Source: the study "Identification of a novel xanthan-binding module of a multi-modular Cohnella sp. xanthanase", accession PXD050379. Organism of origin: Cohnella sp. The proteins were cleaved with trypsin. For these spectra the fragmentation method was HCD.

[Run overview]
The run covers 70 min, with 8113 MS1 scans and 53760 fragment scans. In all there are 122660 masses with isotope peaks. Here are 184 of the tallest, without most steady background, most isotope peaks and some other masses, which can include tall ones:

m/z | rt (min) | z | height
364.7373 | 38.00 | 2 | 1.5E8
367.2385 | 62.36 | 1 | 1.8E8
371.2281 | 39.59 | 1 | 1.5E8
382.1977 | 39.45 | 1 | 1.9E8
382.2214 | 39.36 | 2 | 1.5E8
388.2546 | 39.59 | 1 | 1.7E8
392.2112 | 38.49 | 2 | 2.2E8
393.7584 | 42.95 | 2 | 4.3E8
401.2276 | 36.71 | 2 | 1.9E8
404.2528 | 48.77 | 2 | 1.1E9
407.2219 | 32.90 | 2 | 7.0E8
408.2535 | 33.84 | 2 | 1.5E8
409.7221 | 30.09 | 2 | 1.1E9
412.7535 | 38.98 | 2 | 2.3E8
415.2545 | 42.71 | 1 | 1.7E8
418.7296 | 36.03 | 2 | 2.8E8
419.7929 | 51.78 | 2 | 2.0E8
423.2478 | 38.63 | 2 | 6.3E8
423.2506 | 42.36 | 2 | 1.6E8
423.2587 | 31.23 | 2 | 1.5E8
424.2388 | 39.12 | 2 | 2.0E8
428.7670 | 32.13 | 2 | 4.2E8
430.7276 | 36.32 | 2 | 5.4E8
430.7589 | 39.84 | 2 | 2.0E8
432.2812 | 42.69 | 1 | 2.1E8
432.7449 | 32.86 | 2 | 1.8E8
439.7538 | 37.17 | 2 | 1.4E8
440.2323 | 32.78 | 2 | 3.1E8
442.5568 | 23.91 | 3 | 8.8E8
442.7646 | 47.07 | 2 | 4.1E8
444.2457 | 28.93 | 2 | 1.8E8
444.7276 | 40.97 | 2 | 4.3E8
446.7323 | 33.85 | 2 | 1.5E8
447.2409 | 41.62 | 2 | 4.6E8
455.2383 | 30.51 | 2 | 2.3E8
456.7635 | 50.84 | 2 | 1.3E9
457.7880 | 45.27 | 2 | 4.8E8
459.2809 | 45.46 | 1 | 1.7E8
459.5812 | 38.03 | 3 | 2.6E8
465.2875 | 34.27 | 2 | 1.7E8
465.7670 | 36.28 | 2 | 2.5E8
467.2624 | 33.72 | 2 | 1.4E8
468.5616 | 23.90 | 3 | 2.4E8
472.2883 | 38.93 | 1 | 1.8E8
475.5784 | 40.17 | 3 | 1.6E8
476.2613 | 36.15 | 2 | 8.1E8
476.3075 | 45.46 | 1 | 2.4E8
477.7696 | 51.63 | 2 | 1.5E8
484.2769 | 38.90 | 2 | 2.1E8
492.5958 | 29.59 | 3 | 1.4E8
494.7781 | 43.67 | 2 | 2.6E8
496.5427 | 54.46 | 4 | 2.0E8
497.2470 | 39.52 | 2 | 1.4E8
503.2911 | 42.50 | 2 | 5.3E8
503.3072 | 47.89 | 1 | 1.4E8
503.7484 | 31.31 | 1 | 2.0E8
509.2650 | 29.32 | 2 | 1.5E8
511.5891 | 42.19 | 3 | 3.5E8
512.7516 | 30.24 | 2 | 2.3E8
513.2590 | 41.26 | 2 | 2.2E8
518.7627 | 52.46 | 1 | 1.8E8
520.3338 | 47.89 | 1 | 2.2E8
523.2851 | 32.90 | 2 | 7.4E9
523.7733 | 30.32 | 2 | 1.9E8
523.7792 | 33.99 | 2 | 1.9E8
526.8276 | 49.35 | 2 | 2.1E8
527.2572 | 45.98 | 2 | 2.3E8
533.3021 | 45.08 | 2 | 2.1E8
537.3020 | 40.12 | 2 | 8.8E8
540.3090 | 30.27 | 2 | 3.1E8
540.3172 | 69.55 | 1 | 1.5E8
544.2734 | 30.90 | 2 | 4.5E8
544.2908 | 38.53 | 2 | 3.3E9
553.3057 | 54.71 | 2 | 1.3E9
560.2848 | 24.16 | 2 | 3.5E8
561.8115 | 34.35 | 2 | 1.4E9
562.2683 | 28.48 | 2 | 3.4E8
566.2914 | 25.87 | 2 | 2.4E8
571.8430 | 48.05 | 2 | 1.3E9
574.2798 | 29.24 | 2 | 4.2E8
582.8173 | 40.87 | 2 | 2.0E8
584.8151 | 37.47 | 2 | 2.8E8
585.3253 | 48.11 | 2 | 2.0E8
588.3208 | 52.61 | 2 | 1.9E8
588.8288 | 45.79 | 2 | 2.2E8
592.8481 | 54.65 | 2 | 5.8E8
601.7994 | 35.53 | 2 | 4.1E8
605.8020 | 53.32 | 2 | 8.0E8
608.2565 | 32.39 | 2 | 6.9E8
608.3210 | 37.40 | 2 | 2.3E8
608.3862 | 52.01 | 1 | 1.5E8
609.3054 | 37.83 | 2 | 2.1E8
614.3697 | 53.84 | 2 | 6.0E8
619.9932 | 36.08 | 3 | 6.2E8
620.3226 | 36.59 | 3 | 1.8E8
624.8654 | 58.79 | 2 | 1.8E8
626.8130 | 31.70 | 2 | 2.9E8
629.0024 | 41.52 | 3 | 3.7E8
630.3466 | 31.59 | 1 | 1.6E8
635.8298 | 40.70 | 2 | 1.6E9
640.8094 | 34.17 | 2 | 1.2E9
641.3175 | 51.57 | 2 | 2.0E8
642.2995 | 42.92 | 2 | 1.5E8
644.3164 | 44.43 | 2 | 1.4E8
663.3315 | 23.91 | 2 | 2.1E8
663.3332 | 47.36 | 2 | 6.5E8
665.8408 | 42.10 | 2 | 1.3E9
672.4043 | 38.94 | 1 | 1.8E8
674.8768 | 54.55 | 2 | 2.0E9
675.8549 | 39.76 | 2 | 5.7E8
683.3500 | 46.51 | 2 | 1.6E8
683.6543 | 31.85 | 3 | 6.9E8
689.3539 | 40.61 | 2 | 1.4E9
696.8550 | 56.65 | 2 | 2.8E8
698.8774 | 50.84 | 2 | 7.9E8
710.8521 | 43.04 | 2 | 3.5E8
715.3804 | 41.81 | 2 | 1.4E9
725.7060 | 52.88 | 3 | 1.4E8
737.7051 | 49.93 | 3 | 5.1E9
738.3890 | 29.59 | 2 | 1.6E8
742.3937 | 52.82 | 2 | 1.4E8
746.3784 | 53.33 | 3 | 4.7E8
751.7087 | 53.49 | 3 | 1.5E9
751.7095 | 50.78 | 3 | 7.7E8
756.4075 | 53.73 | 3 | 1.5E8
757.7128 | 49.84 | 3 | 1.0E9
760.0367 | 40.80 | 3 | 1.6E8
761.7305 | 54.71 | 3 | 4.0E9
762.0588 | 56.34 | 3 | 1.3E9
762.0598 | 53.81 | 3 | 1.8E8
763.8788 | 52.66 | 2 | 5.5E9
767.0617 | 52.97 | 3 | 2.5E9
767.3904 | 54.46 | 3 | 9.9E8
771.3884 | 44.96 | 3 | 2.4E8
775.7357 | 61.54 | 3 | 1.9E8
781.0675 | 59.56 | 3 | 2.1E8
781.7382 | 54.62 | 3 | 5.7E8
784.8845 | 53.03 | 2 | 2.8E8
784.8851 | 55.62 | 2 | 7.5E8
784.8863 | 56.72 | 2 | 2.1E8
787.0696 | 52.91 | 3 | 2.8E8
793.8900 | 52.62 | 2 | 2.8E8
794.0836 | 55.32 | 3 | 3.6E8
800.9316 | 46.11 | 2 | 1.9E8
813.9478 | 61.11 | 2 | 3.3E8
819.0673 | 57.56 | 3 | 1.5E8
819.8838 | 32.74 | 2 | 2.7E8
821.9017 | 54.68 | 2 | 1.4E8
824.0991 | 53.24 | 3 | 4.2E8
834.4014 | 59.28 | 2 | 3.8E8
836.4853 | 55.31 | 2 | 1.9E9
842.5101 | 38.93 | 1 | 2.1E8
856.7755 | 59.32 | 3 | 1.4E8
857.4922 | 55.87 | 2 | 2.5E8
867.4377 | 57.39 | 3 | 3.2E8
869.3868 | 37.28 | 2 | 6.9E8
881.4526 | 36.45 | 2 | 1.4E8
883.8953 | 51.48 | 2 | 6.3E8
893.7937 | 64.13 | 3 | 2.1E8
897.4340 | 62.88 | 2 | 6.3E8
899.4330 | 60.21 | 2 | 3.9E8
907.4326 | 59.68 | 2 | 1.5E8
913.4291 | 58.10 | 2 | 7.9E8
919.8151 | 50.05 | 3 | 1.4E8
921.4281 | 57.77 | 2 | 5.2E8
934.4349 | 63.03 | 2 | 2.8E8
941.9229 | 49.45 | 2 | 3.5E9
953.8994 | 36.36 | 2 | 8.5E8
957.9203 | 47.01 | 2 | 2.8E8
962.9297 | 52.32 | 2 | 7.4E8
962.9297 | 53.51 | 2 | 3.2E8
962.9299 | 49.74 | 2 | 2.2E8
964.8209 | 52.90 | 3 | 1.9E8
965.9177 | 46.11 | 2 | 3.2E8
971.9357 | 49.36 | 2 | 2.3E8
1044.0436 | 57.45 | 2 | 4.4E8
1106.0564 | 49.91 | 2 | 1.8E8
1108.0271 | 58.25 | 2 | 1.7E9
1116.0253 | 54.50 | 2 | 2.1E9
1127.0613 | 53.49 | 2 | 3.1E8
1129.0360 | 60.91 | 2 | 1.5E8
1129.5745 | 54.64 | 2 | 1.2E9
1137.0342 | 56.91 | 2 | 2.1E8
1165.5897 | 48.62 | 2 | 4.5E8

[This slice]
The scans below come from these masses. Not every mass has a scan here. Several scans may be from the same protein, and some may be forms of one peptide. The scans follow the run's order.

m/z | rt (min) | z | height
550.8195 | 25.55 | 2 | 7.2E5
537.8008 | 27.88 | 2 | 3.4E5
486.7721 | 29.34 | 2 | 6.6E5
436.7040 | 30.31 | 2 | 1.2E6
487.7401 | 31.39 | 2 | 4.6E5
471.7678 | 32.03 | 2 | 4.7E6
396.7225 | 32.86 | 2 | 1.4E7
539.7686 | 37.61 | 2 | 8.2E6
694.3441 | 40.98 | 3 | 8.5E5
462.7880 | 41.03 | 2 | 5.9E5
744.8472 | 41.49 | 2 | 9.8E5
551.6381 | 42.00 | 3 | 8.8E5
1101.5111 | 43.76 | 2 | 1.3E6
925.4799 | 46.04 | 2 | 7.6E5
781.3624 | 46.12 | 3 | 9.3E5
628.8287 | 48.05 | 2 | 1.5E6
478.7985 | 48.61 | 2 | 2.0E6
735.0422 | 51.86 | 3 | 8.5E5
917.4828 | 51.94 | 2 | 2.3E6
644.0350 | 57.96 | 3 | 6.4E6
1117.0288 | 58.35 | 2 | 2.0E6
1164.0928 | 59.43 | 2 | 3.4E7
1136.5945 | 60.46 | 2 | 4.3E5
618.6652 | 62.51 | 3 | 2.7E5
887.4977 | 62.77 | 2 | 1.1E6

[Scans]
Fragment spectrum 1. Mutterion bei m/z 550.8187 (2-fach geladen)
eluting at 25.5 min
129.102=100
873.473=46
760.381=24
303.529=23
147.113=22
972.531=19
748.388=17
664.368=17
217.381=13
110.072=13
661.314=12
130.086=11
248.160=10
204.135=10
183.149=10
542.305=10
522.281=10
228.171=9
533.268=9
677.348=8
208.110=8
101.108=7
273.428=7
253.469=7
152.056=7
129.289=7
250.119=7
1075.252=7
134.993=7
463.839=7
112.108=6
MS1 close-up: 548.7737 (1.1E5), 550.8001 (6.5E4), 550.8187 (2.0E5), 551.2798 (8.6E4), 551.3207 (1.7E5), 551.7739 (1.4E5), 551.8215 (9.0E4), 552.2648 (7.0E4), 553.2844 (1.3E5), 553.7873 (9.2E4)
ID: KVLVQEEAGK (confidence 99%)
Protein: ATP-dependent protease ATPase subunit HslU (hslU, A0ABT6THL9, Cohnella hashimotonis)
Ions assigned:
y(1): 147.113
y(2): 204.135
y(6): 661.314
y(7): 760.381
y(8): 873.473
y(9): 972.531
b(2): 228.171
y(1)-H2O: 129.102
y(1)-NH3: 130.086
a(1): 101.108
prec-NH3++: 542.305

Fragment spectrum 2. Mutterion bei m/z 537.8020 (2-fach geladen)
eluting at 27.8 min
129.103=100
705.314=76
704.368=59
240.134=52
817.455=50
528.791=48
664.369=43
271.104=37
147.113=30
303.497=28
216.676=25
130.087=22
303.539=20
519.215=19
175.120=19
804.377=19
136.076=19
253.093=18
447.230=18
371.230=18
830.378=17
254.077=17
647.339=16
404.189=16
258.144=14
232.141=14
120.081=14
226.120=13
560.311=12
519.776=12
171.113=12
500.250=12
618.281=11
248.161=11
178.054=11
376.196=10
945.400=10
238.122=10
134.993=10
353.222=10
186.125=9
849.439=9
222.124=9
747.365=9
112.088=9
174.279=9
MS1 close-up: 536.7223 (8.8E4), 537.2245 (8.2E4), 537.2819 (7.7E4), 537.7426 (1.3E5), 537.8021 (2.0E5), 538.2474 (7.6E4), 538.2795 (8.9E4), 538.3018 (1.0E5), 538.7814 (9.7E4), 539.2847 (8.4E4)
ID: EKLGSIASNR (confidence 99%)
Protein: ATP-dependent protease ATPase subunit HslU (hslU, A0ABT6THL9, Cohnella hashimotonis)
Ions assigned:
y(1): 175.120
y(3): 376.196
y(4): 447.230
y(5): 560.311
y(6): 647.339
y(7): 704.368
y(8): 817.455
b(2): 258.144
b(3): 371.230
b(2)-H2O: 240.134
b(3)-H2O: 353.222
prec-H2O++: 528.791
immonium R-NH3: 112.088

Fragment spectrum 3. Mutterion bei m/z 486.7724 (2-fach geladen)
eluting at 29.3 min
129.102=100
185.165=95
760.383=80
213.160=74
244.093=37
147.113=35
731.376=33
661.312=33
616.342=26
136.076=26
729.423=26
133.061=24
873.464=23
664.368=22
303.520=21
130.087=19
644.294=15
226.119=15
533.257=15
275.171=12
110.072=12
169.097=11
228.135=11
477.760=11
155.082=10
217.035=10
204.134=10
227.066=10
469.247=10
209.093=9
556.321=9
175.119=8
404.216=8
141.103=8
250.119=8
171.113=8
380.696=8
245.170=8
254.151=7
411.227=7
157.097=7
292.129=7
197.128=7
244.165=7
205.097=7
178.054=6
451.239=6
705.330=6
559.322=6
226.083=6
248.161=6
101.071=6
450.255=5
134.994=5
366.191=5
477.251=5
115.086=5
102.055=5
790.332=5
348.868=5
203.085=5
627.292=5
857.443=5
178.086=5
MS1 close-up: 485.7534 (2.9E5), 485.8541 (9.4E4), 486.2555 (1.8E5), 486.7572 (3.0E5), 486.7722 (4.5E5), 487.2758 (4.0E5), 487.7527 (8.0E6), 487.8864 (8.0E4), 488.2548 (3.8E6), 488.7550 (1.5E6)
Compared with scan 1, the neutral mass is about 128.09 Da lighter. Shared peaks include that scan's y(1), y(2), y(6), y(7) and y(8).
ID: VLVQEEAGK (confidence 99%)
Protein: ATP-dependent protease ATPase subunit HslU (hslU, A0ABT6THL9, Cohnella hashimotonis)
Ions assigned:
y(1): 147.113
y(2): 204.134
y(3): 275.171
y(4): 404.216
y(5): 533.257
y(6): 661.312
y(7): 760.383
y(7)++: 380.696
y(8): 873.464
b(2): 213.160
y(1)-H2O: 129.102
y(1)-NH3: 130.087
y(6)-NH3: 644.294
a(2): 185.165
VQ internal: 228.135
immonium Q: 101.071
immonium E: 102.055

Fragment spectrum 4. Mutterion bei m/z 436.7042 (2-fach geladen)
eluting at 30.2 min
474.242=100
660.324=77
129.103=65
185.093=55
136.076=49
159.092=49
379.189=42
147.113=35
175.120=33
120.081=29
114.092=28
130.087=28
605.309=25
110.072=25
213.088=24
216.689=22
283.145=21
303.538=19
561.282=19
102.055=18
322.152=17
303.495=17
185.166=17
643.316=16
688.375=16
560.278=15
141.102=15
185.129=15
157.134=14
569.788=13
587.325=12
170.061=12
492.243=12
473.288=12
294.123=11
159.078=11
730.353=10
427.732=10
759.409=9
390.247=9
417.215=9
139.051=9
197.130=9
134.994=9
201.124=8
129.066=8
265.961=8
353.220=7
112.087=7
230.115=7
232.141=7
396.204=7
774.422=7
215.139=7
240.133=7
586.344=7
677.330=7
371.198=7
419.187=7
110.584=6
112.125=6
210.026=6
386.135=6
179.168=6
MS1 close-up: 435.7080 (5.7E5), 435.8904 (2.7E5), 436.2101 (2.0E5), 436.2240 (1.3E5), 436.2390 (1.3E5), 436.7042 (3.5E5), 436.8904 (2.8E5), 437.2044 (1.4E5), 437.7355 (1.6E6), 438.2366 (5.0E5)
ID: DPWGNQR (confidence 85%)
Protein: YceI family protein (KB449_04530, A0ABT6TBK1, Cohnella hashimotonis)
Ions assigned:
y(1): 175.120
y(3): 417.215
y(4): 474.242
y(5): 660.324
y(6)++: 379.189
b(2): 213.088
y(5)-NH3++: 322.152
a(2): 185.093
immonium R-NH3: 112.087
immonium W: 159.092

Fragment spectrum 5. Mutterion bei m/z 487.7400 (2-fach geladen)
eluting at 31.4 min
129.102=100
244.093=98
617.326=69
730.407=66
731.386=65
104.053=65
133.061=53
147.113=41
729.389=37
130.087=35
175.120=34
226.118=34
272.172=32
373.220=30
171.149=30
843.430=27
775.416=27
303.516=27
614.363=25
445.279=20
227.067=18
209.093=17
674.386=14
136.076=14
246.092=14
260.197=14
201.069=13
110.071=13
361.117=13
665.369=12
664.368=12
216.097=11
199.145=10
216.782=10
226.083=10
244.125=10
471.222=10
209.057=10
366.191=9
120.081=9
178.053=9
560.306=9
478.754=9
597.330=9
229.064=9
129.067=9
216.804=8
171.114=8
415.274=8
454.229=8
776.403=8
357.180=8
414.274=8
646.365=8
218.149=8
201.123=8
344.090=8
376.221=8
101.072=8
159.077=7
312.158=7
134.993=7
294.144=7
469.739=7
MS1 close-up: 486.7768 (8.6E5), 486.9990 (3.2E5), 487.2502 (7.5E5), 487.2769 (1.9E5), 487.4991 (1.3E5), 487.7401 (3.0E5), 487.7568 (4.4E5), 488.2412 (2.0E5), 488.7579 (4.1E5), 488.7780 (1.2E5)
ID: MNDQLTPR (confidence 99%)
Protein: ATP-dependent protease ATPase subunit HslU (hslU, A0ABT6THL9, Cohnella hashimotonis)
Ions assigned:
y(1): 175.120
y(2): 272.172
y(3): 373.220
y(5): 614.363
y(6): 729.389
y(7): 843.430
b(2): 246.092
b(3): 361.117
y(5)-NH3: 597.330
b(2)-NH3: 229.064
b(3)-NH3: 344.090
DQL internal: 357.180
NDQL internal: 471.222
immonium Q: 101.072
immonium M: 104.053

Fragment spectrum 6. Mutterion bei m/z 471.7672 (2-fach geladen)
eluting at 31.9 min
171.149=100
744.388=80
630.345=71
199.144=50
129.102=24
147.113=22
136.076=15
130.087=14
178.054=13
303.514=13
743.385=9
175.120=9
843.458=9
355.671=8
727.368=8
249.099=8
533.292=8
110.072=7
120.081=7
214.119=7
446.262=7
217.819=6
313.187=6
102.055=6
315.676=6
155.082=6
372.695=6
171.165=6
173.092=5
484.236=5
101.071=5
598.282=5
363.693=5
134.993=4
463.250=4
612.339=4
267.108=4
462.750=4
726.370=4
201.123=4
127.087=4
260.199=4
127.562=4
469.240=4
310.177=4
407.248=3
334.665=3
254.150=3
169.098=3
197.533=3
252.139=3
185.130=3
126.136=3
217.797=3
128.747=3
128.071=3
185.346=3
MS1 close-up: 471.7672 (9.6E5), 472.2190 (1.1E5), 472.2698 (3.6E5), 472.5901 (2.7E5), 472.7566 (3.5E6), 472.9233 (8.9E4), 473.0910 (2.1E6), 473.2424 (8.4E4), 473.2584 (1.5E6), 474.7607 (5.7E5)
ID: VVNPSGLEK (confidence 99%)
Protein: Flagellar hook protein FlgE (flgG, A0ABT6THA3, Cohnella hashimotonis)
Ions assigned:
y(1): 147.113
y(4): 446.262
y(5): 533.292
y(6): 630.345
y(6)++: 315.676
y(7): 744.388
y(7)++: 372.695
y(8): 843.458
b(2): 199.144
b(3): 313.187
y(1)-H2O: 129.102
y(1)-NH3: 130.087
y(6)-H2O: 612.339
y(7)-NH3: 727.368
y(7)-H2O++: 363.693
a(2): 171.149
prec-NH3++: 463.250
VN internal: 214.119
immonium E: 102.055

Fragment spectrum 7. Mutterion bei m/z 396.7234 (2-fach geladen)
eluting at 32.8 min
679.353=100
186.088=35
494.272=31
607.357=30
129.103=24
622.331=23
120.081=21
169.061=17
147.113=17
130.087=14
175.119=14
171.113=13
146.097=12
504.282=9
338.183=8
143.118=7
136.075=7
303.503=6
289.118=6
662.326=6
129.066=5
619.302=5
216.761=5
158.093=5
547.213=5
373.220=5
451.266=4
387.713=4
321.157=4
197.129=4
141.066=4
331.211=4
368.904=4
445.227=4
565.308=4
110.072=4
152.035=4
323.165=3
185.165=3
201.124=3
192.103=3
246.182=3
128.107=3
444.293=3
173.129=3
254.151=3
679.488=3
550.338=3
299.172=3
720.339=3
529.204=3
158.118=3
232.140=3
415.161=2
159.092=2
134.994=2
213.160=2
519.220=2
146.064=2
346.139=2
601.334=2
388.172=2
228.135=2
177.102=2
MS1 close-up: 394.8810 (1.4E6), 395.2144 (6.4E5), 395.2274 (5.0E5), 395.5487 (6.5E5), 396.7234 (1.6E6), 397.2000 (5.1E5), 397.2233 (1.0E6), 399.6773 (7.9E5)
ID: IGGNLYR (confidence 99%)
Protein: Flagellar hook protein FlgE (flgG, A0ABT6THA3, Cohnella hashimotonis)
Ions assigned:
y(1): 175.119
y(2): 338.183
y(3): 451.266
y(4): 565.308
y(5): 622.331
y(6): 679.353
b(2): 171.113
b(3): 228.135
y(1)-NH3: 158.093
y(2)-NH3: 321.157
y(6)-NH3: 662.326
a(2): 143.118
prec-H2O++: 387.713
immonium Y: 136.075

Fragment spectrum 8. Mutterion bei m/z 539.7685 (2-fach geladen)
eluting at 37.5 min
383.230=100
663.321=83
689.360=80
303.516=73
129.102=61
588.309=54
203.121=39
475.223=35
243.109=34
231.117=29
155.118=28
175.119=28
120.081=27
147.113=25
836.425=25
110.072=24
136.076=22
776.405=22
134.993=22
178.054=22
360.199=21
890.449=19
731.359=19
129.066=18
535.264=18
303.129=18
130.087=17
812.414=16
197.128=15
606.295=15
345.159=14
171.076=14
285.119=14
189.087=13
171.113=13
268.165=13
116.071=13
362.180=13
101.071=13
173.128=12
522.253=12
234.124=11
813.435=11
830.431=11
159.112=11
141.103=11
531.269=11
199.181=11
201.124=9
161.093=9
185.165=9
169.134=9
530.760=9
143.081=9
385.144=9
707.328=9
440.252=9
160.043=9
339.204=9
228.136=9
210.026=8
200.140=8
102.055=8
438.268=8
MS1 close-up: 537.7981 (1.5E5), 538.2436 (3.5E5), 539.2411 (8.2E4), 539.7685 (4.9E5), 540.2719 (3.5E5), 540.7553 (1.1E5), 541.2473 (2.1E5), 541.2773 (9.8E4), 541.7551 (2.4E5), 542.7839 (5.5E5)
ID: AGNFTLDANR (confidence 99%)
Protein: Flagellar hook protein FlgE (flgG, A0ABT6THA3, Cohnella hashimotonis)
Ions assigned:
y(1): 175.119
y(3): 360.199
y(4): 475.223
y(5): 588.309
y(6): 689.360
y(7): 836.425
b(2): 129.066
b(3): 243.109
a(2): 101.071
prec-H2O++: 530.760
immonium F: 120.081

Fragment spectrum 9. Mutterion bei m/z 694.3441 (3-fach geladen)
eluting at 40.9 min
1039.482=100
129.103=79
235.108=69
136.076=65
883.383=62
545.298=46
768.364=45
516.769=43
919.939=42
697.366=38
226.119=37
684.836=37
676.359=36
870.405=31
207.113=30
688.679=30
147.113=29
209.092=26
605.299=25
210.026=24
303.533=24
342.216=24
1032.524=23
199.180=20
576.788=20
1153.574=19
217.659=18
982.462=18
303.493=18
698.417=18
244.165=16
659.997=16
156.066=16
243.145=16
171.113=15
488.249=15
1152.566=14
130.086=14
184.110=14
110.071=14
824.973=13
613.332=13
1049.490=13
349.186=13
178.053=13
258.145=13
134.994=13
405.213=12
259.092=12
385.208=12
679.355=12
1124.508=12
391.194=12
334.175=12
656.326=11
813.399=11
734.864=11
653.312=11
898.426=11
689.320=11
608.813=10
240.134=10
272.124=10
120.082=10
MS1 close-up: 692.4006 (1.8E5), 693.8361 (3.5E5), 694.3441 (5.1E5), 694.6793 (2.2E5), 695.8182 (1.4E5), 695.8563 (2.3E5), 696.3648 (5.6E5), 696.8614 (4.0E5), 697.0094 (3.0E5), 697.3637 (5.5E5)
ID: NKVDGVYSADPFKDPTAEK (confidence 90%)
Protein: Uridylate kinase (pyrH, A0ABT6TH71, Cohnella hashimotonis)
Ions assigned:
y(1): 147.113
y(5): 545.298
y(9): 1032.524
y(9)++: 516.769
y(12)++: 653.312
y(13)++: 734.864
y(16)++: 870.405
y(17)++: 919.939
y(18)+++: 656.326
b(2): 243.145
b(3): 342.216
b(6): 613.332
b(10): 1049.490
y(1)-H2O: 129.103
y(1)-NH3: 130.086
y(2)-H2O: 258.145
b(2)-NH3: 226.119
prec-NH3+++: 688.679
VDG internal: 272.124
DPFK internal: 488.249
immonium F: 120.082
immonium Y: 136.076

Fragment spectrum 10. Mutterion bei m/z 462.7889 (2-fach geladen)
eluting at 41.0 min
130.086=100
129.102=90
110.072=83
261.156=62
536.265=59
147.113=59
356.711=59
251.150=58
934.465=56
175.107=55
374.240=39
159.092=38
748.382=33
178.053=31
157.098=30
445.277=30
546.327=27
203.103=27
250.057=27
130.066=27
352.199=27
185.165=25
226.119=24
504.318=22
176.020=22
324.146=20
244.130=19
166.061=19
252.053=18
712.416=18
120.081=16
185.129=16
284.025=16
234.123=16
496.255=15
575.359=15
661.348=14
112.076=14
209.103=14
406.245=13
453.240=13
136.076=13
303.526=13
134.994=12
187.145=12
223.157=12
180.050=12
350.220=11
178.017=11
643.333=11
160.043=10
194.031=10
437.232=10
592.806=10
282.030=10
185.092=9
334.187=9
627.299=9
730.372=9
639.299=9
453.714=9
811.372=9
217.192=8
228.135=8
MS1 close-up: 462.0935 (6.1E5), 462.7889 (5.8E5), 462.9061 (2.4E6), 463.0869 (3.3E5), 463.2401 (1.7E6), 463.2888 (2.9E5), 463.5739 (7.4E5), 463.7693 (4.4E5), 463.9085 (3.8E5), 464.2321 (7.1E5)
ID: LVHAPFIK (confidence 99%)
Protein: ATP-dependent protease ATPase subunit HslU (hslU, A0ABT6THL9, Cohnella hashimotonis)
Ions assigned:
y(1): 147.113
y(4): 504.318
y(5): 575.359
y(6): 712.416
y(6)++: 356.711
y(7)++: 406.245
b(3): 350.220
y(1)-H2O: 129.102
y(1)-NH3: 130.086
a(2): 185.165
immonium H: 110.072
immonium F: 120.081
Probably co-isolated: TTLHWSDTALNK/3 at m/z 462.91, with b(2) 203.103, y(2) 261.156, y(3) 374.240, y(4) 445.277, y(5) 546.327, y(6) 661.348, y(7) 748.382, y(8) 934.465

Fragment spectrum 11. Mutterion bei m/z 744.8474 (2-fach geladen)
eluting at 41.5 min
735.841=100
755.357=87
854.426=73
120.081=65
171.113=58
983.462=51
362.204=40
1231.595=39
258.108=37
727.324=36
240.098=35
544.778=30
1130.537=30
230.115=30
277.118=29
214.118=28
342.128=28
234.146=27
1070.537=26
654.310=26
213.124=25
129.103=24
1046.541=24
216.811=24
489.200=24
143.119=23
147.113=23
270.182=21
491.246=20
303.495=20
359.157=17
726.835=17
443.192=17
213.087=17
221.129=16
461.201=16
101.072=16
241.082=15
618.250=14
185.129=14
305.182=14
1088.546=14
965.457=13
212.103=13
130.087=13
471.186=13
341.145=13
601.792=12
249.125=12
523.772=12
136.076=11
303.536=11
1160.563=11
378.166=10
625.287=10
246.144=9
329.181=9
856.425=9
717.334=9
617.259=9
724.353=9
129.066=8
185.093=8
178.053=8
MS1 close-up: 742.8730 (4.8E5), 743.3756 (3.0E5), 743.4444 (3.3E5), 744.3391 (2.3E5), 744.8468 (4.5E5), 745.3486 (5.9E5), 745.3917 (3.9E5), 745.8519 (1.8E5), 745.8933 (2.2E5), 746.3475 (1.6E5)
ID: QETFEVTYEGASK (confidence 99%)
Protein: YceI family protein (KB449_04530, A0ABT6TBK1, Cohnella hashimotonis)
Ions assigned:
y(1): 147.113
y(2): 234.146
y(3): 305.182
y(4): 362.204
y(5): 491.246
y(6): 654.310
y(7): 755.357
y(8): 854.426
y(9): 983.462
y(10): 1130.537
y(11): 1231.595
b(2): 258.108
b(3): 359.157
y(1)-H2O: 129.103
y(1)-NH3: 130.087
y(9)-H2O: 965.457
b(2)-H2O: 240.098
b(2)-NH3: 241.082
b(3)-H2O: 341.145
b(3)-NH3: 342.128
b(4)-NH3: 489.200
b(5)-H2O: 617.259
a(1): 101.072
a(2): 230.115
prec-H2O++: 735.841
GA internal: 129.066
TF-CO internal: 221.129
TF internal: 249.125
FE internal: 277.118
ETF internal: 378.166
immonium F: 120.081
immonium Y: 136.076

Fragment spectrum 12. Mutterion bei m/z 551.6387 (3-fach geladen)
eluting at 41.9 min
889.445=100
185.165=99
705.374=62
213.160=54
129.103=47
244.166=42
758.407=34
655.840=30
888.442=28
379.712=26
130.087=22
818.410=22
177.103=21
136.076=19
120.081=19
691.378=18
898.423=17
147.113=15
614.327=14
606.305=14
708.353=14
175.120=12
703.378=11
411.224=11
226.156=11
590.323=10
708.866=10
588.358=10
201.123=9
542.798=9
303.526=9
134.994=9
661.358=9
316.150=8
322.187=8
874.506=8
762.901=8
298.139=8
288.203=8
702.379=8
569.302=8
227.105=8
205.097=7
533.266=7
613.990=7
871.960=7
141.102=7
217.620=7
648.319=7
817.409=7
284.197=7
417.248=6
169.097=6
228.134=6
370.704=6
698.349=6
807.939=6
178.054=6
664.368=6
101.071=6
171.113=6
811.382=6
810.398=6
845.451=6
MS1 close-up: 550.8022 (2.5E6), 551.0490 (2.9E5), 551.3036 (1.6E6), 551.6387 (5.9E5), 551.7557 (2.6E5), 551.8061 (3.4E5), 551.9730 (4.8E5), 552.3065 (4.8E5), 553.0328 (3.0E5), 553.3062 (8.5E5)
ID: SRLPDELRDEVVPK (confidence 85%)
Protein: ATP-dependent protease ATPase subunit HslU (hslU, A0ABT6THL9, Cohnella hashimotonis)
Ions assigned:
y(1): 147.113
y(2): 244.166
b(5): 569.302
b(6): 698.349
b(10)++: 606.305
b(11)++: 655.840
b(12)++: 705.374
y(1)-H2O: 129.103
y(1)-NH3: 130.087
y(2)-H2O: 226.156
b(9)-NH3++: 533.266

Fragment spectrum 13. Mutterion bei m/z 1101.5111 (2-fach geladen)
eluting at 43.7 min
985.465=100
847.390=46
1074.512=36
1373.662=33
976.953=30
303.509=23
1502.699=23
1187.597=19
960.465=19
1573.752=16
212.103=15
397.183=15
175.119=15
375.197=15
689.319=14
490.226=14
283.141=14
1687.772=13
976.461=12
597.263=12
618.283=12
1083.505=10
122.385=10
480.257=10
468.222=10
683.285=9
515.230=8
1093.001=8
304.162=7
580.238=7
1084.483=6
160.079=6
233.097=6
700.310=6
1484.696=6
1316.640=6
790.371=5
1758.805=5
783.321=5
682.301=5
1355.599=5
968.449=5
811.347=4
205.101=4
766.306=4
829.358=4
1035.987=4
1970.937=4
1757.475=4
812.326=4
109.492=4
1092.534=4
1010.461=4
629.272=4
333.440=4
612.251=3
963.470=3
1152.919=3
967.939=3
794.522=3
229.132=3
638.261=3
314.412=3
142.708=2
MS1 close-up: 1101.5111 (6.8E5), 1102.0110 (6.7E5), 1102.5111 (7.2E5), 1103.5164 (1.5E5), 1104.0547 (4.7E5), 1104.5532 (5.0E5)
ID: MTPNANAEGELNLGTAQDAER (confidence 99%)
Protein: Flagellar hook protein FlgE (flgG, A0ABT6THA3, Cohnella hashimotonis)
Ions assigned:
y(1): 175.119
y(2): 304.162
y(3): 375.197
y(4): 490.226
y(5): 618.283
y(6): 689.319
y(7): 790.371
y(8): 847.390
y(9): 960.465
y(10): 1074.512
y(11): 1187.597
y(12): 1316.640
y(13): 1373.662
y(14): 1502.699
y(15): 1573.752
y(16): 1687.772
y(17): 1758.805
y(19)++: 985.465
y(20)++: 1035.987
b(2): 233.097
b(5): 515.230
b(6): 629.272
b(7): 700.310
b(8): 829.358
b(13): 1355.599
y(14)-H2O: 1484.696
y(19)-H2O++: 976.461
y(19)-NH3++: 976.953
b(6)-NH3: 612.251
b(7)-H2O: 682.301
b(7)-NH3: 683.285
b(8)-H2O: 811.347
b(8)-NH3: 812.326
a(2): 205.101
prec-NH3++: 1093.001
PN internal: 212.103
PNA internal: 283.141
PNAN internal: 397.183
PNANA internal: 468.222
PNANAE internal: 597.263

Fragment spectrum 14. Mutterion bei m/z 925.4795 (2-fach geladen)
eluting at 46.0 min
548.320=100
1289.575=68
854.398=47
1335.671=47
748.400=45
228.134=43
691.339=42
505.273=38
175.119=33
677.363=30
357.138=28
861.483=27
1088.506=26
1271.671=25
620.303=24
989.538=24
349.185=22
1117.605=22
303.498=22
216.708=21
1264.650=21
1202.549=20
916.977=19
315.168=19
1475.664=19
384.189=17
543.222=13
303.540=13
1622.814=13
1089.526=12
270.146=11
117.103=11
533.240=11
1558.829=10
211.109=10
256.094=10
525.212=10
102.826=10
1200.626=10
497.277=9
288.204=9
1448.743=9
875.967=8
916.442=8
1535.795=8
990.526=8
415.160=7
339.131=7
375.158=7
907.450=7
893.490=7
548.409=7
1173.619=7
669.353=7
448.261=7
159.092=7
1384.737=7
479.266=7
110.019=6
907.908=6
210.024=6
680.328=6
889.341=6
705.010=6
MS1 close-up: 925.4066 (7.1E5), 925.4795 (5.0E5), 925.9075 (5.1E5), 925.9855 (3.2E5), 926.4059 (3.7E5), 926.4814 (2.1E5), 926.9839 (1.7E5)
ID: VQSSIAM[+15.9949]QQIAEPYIR (confidence 99%)
Protein: Uridylate kinase (pyrH, A0ABT6TH71, Cohnella hashimotonis)
Ions assigned:
y(1): 175.119
y(2): 288.204
y(4): 548.320
y(5): 677.363
y(6): 748.400
y(7): 861.483
y(8): 989.538
y(9): 1117.605
y(10): 1264.650
y(11): 1335.671
y(12): 1448.743
y(13): 1535.795
y(14): 1622.814
b(2): 228.134
b(3): 315.168
y(11)-CH4SO: 1271.671
y(14)-CH4SO: 1558.829
b(2)-NH3: 211.109
b(4)-H2O: 384.189
b(5)-H2O: 497.277
b(7)-CH4SO: 669.353
prec-NH3++: 916.977

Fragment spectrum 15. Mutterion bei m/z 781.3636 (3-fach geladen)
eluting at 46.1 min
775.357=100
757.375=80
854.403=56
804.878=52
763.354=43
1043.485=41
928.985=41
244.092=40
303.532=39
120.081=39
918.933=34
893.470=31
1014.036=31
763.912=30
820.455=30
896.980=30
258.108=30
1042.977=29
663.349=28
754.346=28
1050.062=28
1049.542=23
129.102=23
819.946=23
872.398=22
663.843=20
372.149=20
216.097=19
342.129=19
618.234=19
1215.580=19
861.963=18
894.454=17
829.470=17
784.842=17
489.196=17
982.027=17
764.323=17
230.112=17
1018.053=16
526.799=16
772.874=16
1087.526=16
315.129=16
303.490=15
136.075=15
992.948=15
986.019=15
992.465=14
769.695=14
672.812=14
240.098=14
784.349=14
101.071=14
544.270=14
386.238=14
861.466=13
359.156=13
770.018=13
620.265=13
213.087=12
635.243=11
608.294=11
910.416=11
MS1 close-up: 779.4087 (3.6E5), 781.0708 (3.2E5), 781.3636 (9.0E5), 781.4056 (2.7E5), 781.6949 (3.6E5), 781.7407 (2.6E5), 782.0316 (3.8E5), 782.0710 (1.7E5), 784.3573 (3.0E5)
Compared with scan 11, this peptide measures about 853.39 Da heavier. The peaks in common include scan 11's b(2) and b(3). Shifted by that mass: scan 11's y(2) to 1087.526 (y(9) here), y(4) to 1215.580 (y(11) here).
ID: QETFEVTYEGASKDPWGNQR (confidence 99%)
Protein: YceI family protein (KB449_04530, A0ABT6TBK1, Cohnella hashimotonis)
Ions assigned:
y(6): 757.375
y(7): 872.398
y(9): 1087.526
y(9)++: 544.270
y(11): 1215.580
y(11)++: 608.294
y(12)++: 672.812
y(13)++: 754.346
y(14)++: 804.878
y(15)++: 854.403
y(16)++: 918.933
y(17)++: 992.465
y(18)++: 1042.977
b(2): 258.108
b(3): 359.156
y(16)-NH3++: 910.416
b(2)-H2O: 240.098
b(3)-NH3: 342.129
b(4)-NH3: 489.196
b(5)-NH3: 618.234
b(14)-H2O++: 784.349
b(14)-NH3++: 784.842
a(1): 101.071
a(2): 230.112
prec-H2O+++: 775.357
DP internal: 213.087
GAS internal: 216.097
immonium F: 120.081
immonium Y: 136.075
y(18)++ isotope: 1043.485

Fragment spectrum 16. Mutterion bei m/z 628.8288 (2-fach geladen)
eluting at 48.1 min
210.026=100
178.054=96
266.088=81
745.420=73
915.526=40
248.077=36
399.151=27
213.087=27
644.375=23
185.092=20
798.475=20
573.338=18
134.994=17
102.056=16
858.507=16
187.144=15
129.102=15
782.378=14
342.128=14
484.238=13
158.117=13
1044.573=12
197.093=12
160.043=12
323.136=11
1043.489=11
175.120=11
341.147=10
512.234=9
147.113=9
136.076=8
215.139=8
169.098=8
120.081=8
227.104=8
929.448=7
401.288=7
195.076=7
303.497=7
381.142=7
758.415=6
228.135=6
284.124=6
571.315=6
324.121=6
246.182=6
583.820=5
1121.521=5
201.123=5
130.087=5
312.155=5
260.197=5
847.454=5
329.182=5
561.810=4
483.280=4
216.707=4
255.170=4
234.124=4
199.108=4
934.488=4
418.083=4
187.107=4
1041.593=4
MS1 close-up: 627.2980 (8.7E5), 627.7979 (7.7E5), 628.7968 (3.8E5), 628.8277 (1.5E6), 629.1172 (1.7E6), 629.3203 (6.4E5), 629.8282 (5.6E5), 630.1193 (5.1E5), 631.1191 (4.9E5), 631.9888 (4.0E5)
ID: DPEGITAGDIIR (confidence 99%)
Protein: Rrf2 family transcriptional regulator (KB449_17355, A0ABT6TKF9, Cohnella hashimotonis)
Ions assigned:
y(1): 175.120
y(3): 401.288
y(5): 573.338
y(6): 644.375
y(7): 745.420
y(8): 858.507
y(9): 915.526
y(10): 1044.573
y(11)++: 571.315
b(2): 213.087
b(3): 342.128
b(4): 399.151
b(5): 512.234
b(2)-H2O: 195.076
b(3)-H2O: 324.121
b(4)-H2O: 381.142
a(2): 185.092
a(5): 484.238
PEG internal: 284.124
immonium E: 102.056

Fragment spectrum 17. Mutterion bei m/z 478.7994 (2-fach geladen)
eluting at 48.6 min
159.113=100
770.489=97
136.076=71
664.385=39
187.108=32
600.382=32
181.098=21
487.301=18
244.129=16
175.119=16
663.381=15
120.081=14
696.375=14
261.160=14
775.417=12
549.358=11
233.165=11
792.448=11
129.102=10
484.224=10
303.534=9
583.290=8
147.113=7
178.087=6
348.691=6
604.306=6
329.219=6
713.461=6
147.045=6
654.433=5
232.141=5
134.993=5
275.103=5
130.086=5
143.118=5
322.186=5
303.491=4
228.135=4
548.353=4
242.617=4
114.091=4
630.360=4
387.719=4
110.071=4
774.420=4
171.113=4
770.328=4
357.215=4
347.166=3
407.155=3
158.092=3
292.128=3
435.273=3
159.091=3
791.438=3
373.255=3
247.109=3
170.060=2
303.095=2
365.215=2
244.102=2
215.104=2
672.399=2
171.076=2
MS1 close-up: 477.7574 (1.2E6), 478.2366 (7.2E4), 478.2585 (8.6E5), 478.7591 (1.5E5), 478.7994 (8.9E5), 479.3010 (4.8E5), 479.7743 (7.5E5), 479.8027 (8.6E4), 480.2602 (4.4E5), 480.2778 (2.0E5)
ID: SVGLINVVR (confidence 99%)
Protein: HPr kinase/phosphorylase (hprK, A0ABT6TS22, Cohnella hashimotonis)
Ions assigned:
y(1): 175.119
y(3): 373.255
y(4): 487.301
y(5): 600.382
y(6): 713.461
y(7): 770.489
b(2): 187.108
b(3): 244.129
b(4): 357.215
y(1)-NH3: 158.092
a(2): 159.113
a(4): 329.219
GL-CO internal: 143.118
GL internal: 171.113
IN internal: 228.135
Probably co-isolated: YQDLIFR/2 at m/z 477.76, with b(2) 292.128, y(2) 322.186, b(3) 407.155, y(3) 435.273, y(4) 548.353, y(5) 663.381, y(6) 791.438

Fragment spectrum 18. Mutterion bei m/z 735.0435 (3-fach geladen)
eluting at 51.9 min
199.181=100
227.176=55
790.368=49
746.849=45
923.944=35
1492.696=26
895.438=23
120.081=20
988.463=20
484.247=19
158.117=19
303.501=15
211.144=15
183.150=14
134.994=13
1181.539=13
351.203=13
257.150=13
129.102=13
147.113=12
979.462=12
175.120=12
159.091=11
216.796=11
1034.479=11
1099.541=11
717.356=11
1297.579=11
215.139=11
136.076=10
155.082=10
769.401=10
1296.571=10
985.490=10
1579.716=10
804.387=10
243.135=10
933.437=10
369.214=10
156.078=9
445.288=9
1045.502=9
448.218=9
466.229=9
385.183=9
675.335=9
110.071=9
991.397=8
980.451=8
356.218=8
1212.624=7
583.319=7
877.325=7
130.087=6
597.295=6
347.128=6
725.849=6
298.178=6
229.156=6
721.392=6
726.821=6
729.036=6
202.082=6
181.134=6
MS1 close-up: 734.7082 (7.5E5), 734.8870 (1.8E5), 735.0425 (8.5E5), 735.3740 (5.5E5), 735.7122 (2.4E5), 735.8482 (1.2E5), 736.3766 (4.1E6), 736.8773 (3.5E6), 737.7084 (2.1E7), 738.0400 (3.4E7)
ID: ILEGPISPVDFTEEDDAAKR via the M+1 peak (confidence 90%)
Protein: Rrf2 family transcriptional regulator (KB449_17355, A0ABT6TKF9, Cohnella hashimotonis)
Ions assigned:
y(1): 175.120
y(4): 445.288
y(6): 675.335
y(7): 804.387
y(8): 933.437
y(9): 1034.479
y(10): 1181.539
y(11): 1296.571
y(13): 1492.696
y(13)++: 746.849
y(14): 1579.716
y(14)++: 790.368
y(16)++: 895.438
y(17)++: 923.944
y(18)++: 988.463
b(2): 227.176
b(3): 356.218
y(18)-H2O++: 979.462
a(2): 199.181
prec-NH3+++: 729.036
GP internal: 155.082
PI-CO internal: 183.150
PI internal: 211.144
LE-CO internal: 215.139
LE internal: 243.135
PIS internal: 298.178
immonium F: 120.081
y(11) isotope: 1297.579

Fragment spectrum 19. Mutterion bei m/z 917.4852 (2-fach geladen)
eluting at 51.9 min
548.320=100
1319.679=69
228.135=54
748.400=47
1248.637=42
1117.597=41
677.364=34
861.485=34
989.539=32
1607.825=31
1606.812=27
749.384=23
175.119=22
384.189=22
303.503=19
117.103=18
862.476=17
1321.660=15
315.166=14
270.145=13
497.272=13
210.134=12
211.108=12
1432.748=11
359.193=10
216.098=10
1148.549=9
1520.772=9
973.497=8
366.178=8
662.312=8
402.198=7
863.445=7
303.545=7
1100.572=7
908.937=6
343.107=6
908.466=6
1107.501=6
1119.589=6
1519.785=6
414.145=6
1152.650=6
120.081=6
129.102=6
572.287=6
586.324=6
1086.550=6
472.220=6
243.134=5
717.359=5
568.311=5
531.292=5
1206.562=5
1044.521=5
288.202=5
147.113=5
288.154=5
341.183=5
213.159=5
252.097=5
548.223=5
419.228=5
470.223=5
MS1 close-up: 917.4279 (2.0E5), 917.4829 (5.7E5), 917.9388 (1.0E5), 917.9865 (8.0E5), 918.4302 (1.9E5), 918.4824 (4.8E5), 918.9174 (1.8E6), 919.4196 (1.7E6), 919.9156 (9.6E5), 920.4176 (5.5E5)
Against scan 14, this peptide measures about 15.99 Da lighter. Shared peaks include scan 14's y(1), y(2), y(4), y(5), y(6), y(7), y(8) and y(9). Moved by the same mass: scan 14's y(10) to 1248.637, y(11) to 1319.679, y(12) to 1432.748, y(13) to 1519.785, y(14) to 1606.812.
ID: VQSSIAMQQIAEPYIR (confidence 99%)
Protein: Uridylate kinase (pyrH, A0ABT6TH71, Cohnella hashimotonis)
Ions assigned:
y(1): 175.119
y(2): 288.202
y(4): 548.320
y(5): 677.364
y(6): 748.400
y(7): 861.485
y(8): 989.539
y(9): 1117.597
y(10): 1248.637
y(11): 1319.679
y(12): 1432.748
y(13): 1519.785
y(14): 1606.812
b(2): 228.135
b(3): 315.166
b(4): 402.198
b(6): 586.324
b(7): 717.359
b(10): 1086.550
y(4)-NH3: 531.292
y(9)-NH3: 1100.572
b(2)-NH3: 211.108
b(4)-H2O: 384.189
b(5)-H2O: 497.272
b(6)-H2O: 568.311
prec-H2O++: 908.466
QS internal: 216.098
SSI-H2O internal: 270.145
SSI internal: 288.154
SSIA internal: 359.193
y(14) isotope: 1607.825

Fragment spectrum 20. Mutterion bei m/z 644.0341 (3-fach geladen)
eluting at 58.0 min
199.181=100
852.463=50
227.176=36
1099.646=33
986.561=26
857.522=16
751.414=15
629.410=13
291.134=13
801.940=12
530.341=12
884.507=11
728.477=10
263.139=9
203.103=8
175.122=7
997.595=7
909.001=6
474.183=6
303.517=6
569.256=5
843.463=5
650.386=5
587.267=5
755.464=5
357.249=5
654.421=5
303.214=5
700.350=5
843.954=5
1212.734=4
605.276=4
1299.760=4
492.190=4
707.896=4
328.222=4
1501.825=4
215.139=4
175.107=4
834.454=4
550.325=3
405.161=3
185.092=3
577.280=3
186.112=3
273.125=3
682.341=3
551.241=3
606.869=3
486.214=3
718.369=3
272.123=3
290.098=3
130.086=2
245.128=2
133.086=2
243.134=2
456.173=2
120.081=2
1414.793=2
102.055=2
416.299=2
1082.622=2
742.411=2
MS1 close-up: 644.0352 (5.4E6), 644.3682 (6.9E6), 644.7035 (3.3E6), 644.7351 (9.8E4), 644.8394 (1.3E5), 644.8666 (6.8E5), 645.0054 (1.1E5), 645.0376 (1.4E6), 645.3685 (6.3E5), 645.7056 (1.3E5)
ID: IITTSDSILEEVVNLKR (confidence 99%)
Protein: Flagellar hook protein FlgE (flgG, A0ABT6THA3, Cohnella hashimotonis)
Ions assigned:
y(1): 175.122
y(2): 303.214
y(3): 416.299
y(4): 530.341
y(5): 629.410
y(6): 728.477
y(7): 857.522
y(8): 986.561
y(9): 1099.646
y(9)++: 550.325
y(10): 1212.734
y(10)++: 606.869
y(11): 1299.760
y(11)++: 650.386
y(12): 1414.793
y(12)++: 707.896
y(13): 1501.825
y(13)++: 751.414
y(14)++: 801.940
y(15)++: 852.463
y(16)++: 909.001
b(2): 227.176
b(3): 328.222
b(7): 718.369
y(9)-NH3: 1082.622
y(13)-H2O++: 742.411
y(15)-H2O++: 843.463
y(15)-NH3++: 843.954
b(7)-H2O: 700.350
a(2): 199.181
TT-CO internal: 175.107
TT-H2O internal: 185.092
TT internal: 203.103
IT internal: 215.139
LE internal: 243.134
SDS internal: 290.098
TTSD internal: 405.161
immonium E: 102.055

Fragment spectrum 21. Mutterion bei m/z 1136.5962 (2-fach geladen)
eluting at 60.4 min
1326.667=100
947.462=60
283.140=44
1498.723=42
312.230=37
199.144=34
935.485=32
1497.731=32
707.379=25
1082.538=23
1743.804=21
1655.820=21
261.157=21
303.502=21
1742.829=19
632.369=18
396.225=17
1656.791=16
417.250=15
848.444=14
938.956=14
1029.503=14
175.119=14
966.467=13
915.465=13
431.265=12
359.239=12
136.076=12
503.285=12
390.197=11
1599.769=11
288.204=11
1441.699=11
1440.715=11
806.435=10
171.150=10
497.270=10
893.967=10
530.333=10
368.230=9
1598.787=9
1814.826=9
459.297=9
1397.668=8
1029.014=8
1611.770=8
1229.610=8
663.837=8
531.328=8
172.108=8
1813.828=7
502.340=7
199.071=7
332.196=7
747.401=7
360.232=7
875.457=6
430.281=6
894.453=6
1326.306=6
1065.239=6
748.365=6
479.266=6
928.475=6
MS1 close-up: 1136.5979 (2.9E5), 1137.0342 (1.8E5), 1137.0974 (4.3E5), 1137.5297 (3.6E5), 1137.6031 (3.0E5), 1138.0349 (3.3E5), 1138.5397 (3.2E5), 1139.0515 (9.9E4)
ID: VVIFASGTGNPFFSTDTTAALR (confidence 90%)
Protein: Uridylate kinase (pyrH, A0ABT6TH71, Cohnella hashimotonis)
Ions assigned:
y(1): 175.119
y(2): 288.204
y(3): 359.239
y(4): 430.281
y(5): 531.328
y(6): 632.369
y(7): 747.401
y(8): 848.444
y(9): 935.485
y(10): 1082.538
y(11): 1229.610
y(12): 1326.667
y(12)++: 663.837
y(13): 1440.715
y(14): 1497.731
y(15): 1598.787
y(16): 1655.820
y(17): 1742.829
b(2): 199.144
b(3): 312.230
b(4): 459.297
b(5): 530.333
y(20)-NH3++: 1029.014
b(10)-H2O: 928.475
a(2): 171.150
a(5): 502.340
IFA internal: 332.196
VIFA internal: 431.265
y(14) isotope: 1498.723

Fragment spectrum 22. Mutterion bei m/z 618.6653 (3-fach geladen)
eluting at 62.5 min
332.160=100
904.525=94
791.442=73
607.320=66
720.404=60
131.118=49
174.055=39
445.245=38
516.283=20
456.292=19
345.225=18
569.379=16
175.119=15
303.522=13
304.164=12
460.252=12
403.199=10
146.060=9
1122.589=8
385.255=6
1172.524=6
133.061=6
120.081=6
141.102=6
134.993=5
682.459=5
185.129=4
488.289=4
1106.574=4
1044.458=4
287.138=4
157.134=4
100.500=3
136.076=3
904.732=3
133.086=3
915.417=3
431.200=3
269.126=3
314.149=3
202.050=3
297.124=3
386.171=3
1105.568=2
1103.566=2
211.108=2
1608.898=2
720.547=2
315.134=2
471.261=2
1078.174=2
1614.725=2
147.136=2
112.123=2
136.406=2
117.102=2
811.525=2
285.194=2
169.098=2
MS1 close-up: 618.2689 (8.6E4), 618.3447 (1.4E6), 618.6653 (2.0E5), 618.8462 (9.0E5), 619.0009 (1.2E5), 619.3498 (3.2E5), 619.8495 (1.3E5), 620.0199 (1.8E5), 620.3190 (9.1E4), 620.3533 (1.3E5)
ID: N[+0.9840]GLSEHYLEQLIAPLR (confidence 75%)
Protein: Rrf2 family transcriptional regulator (KB449_17355, A0ABT6TKF9, Cohnella hashimotonis), if the peptide is right
Ions assigned:
y(1): 175.119
y(3): 385.255
y(4): 456.292
y(5): 569.379
y(5)++: 285.194
y(6): 682.459
b(8): 915.417
b(9): 1044.458
b(10): 1172.524
immonium Y: 136.076

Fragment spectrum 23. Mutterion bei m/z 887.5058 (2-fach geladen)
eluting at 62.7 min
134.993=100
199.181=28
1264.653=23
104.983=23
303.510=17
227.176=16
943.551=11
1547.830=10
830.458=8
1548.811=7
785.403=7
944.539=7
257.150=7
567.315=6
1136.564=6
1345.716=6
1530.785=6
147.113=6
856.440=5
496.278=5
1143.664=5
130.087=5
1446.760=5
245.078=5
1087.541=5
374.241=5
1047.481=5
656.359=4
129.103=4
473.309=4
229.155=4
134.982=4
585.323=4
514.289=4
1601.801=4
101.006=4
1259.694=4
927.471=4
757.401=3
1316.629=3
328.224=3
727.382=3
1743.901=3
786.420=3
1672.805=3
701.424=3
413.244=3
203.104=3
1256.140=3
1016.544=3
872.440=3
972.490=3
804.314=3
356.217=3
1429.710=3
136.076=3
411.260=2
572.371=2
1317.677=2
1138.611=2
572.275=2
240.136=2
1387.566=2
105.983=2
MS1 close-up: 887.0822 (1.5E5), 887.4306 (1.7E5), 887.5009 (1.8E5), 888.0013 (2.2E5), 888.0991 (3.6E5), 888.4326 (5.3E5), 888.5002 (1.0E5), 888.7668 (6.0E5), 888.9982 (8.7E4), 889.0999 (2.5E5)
Relative to scan 20, the neutral mass is about 156.08 Da lighter. Recurring here: scan 20's b(2) and b(3). Moved by the same mass: scan 20's y(7) to 701.424 (y(6) here), y(8) to 830.458 (y(7) here), y(9) to 943.551 (y(8) here), y(11) to 1143.664 (y(10) here), y(13) to 1345.716 (y(12) here).
ID: IITTSDSILEEVVNLK (confidence 90%)
Protein: Flagellar hook protein FlgE (flgG, A0ABT6THA3, Cohnella hashimotonis)
Ions assigned:
y(1): 147.113
y(3): 374.241
y(4): 473.309
y(5): 572.371
y(6): 701.424
y(7): 830.458
y(8): 943.551
y(10): 1143.664
y(12): 1345.716
y(13): 1446.760
y(14): 1547.830
b(2): 227.176
b(3): 328.224
b(9): 944.539
y(1)-H2O: 129.103
y(1)-NH3: 130.087
y(14)-NH3: 1530.785
b(4)-H2O: 411.260
a(2): 199.181
ILE internal: 356.217

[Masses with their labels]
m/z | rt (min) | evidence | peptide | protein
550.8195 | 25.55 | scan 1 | KVLVQEEAGK | hslU
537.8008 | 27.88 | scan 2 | EKLGSIASNR | hslU
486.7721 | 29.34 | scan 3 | VLVQEEAGK | hslU
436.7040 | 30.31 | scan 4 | DPWGNQR | YceI family protein (A0ABT6TBK1)
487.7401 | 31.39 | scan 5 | MNDQLTPR | hslU
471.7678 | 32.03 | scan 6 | VVNPSGLEK | flgG
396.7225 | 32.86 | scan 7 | IGGNLYR | flgG
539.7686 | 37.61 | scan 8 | AGNFTLDANR | flgG
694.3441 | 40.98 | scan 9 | NKVDGVYSADPFKDPTAEK | pyrH
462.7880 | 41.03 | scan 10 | LVHAPFIK | hslU
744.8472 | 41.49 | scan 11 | QETFEVTYEGASK | YceI family protein (A0ABT6TBK1)
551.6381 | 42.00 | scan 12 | SRLPDELRDEVVPK | hslU
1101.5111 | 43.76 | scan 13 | MTPNANAEGELNLGTAQDAER | flgG
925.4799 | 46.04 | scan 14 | VQSSIAM[+15.9949]QQIAEPYIR | pyrH
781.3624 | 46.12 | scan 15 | QETFEVTYEGASKDPWGNQR | YceI family protein (A0ABT6TBK1)
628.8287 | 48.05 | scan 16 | DPEGITAGDIIR | Rrf2 family transcriptional regulator (A0ABT6TKF9)
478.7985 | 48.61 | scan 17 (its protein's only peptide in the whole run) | SVGLINVVR | hprK (rests on one peptide)
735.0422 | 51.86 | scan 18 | ILEGPISPVDFTEEDDAAKR via the M+1 peak | Rrf2 family transcriptional regulator (A0ABT6TKF9)
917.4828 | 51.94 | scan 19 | VQSSIAMQQIAEPYIR | pyrH
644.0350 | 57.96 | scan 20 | IITTSDSILEEVVNLKR | flgG
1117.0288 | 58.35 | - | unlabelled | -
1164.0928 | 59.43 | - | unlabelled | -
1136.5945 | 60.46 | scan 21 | VVIFASGTGNPFFSTDTTAALR | pyrH
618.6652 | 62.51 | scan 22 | N[+0.9840]GLSEHYLEQLIAPLR (uncertain) | Rrf2 family transcriptional regulator (A0ABT6TKF9), if the peptide is right
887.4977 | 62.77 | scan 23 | IITTSDSILEEVVNLK | flgG

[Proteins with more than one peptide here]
- Scans 1, 2, 3, 5, 10 and 12: 6 peptides of ATP-dependent protease ATPase subunit HslU (hslU, A0ABT6THL9, Cohnella hashimotonis). These scans cover residues 1-8, 39-52, 74-81, 244-253 and 448-457 of its 464 residues.
- Scans 4, 11 and 15: 3 peptides of YceI family protein (KB449_04530, A0ABT6TBK1, Cohnella hashimotonis). These scans cover residues 113-132 of its 176 residues.
- Scans 6, 7, 8, 13, 20 and 23: 6 peptides of Flagellar hook protein FlgE (flgG, A0ABT6THA3, Cohnella hashimotonis). These scans cover residues 119-128, 185-221 and 258-274 of its 274 residues.
- Scans 9, 14, 19 and 21: 3 peptides of Uridylate kinase (pyrH, A0ABT6TH71, Cohnella hashimotonis). These scans cover residues 101-116, 128-149 and 163-181 of its 242 residues.
- Scans 16 and 18: 2 peptides of Rrf2 family transcriptional regulator (KB449_17355, A0ABT6TKF9, Cohnella hashimotonis). These scans cover residues 70-101 of its 139 residues. Scan 22 may belong here too.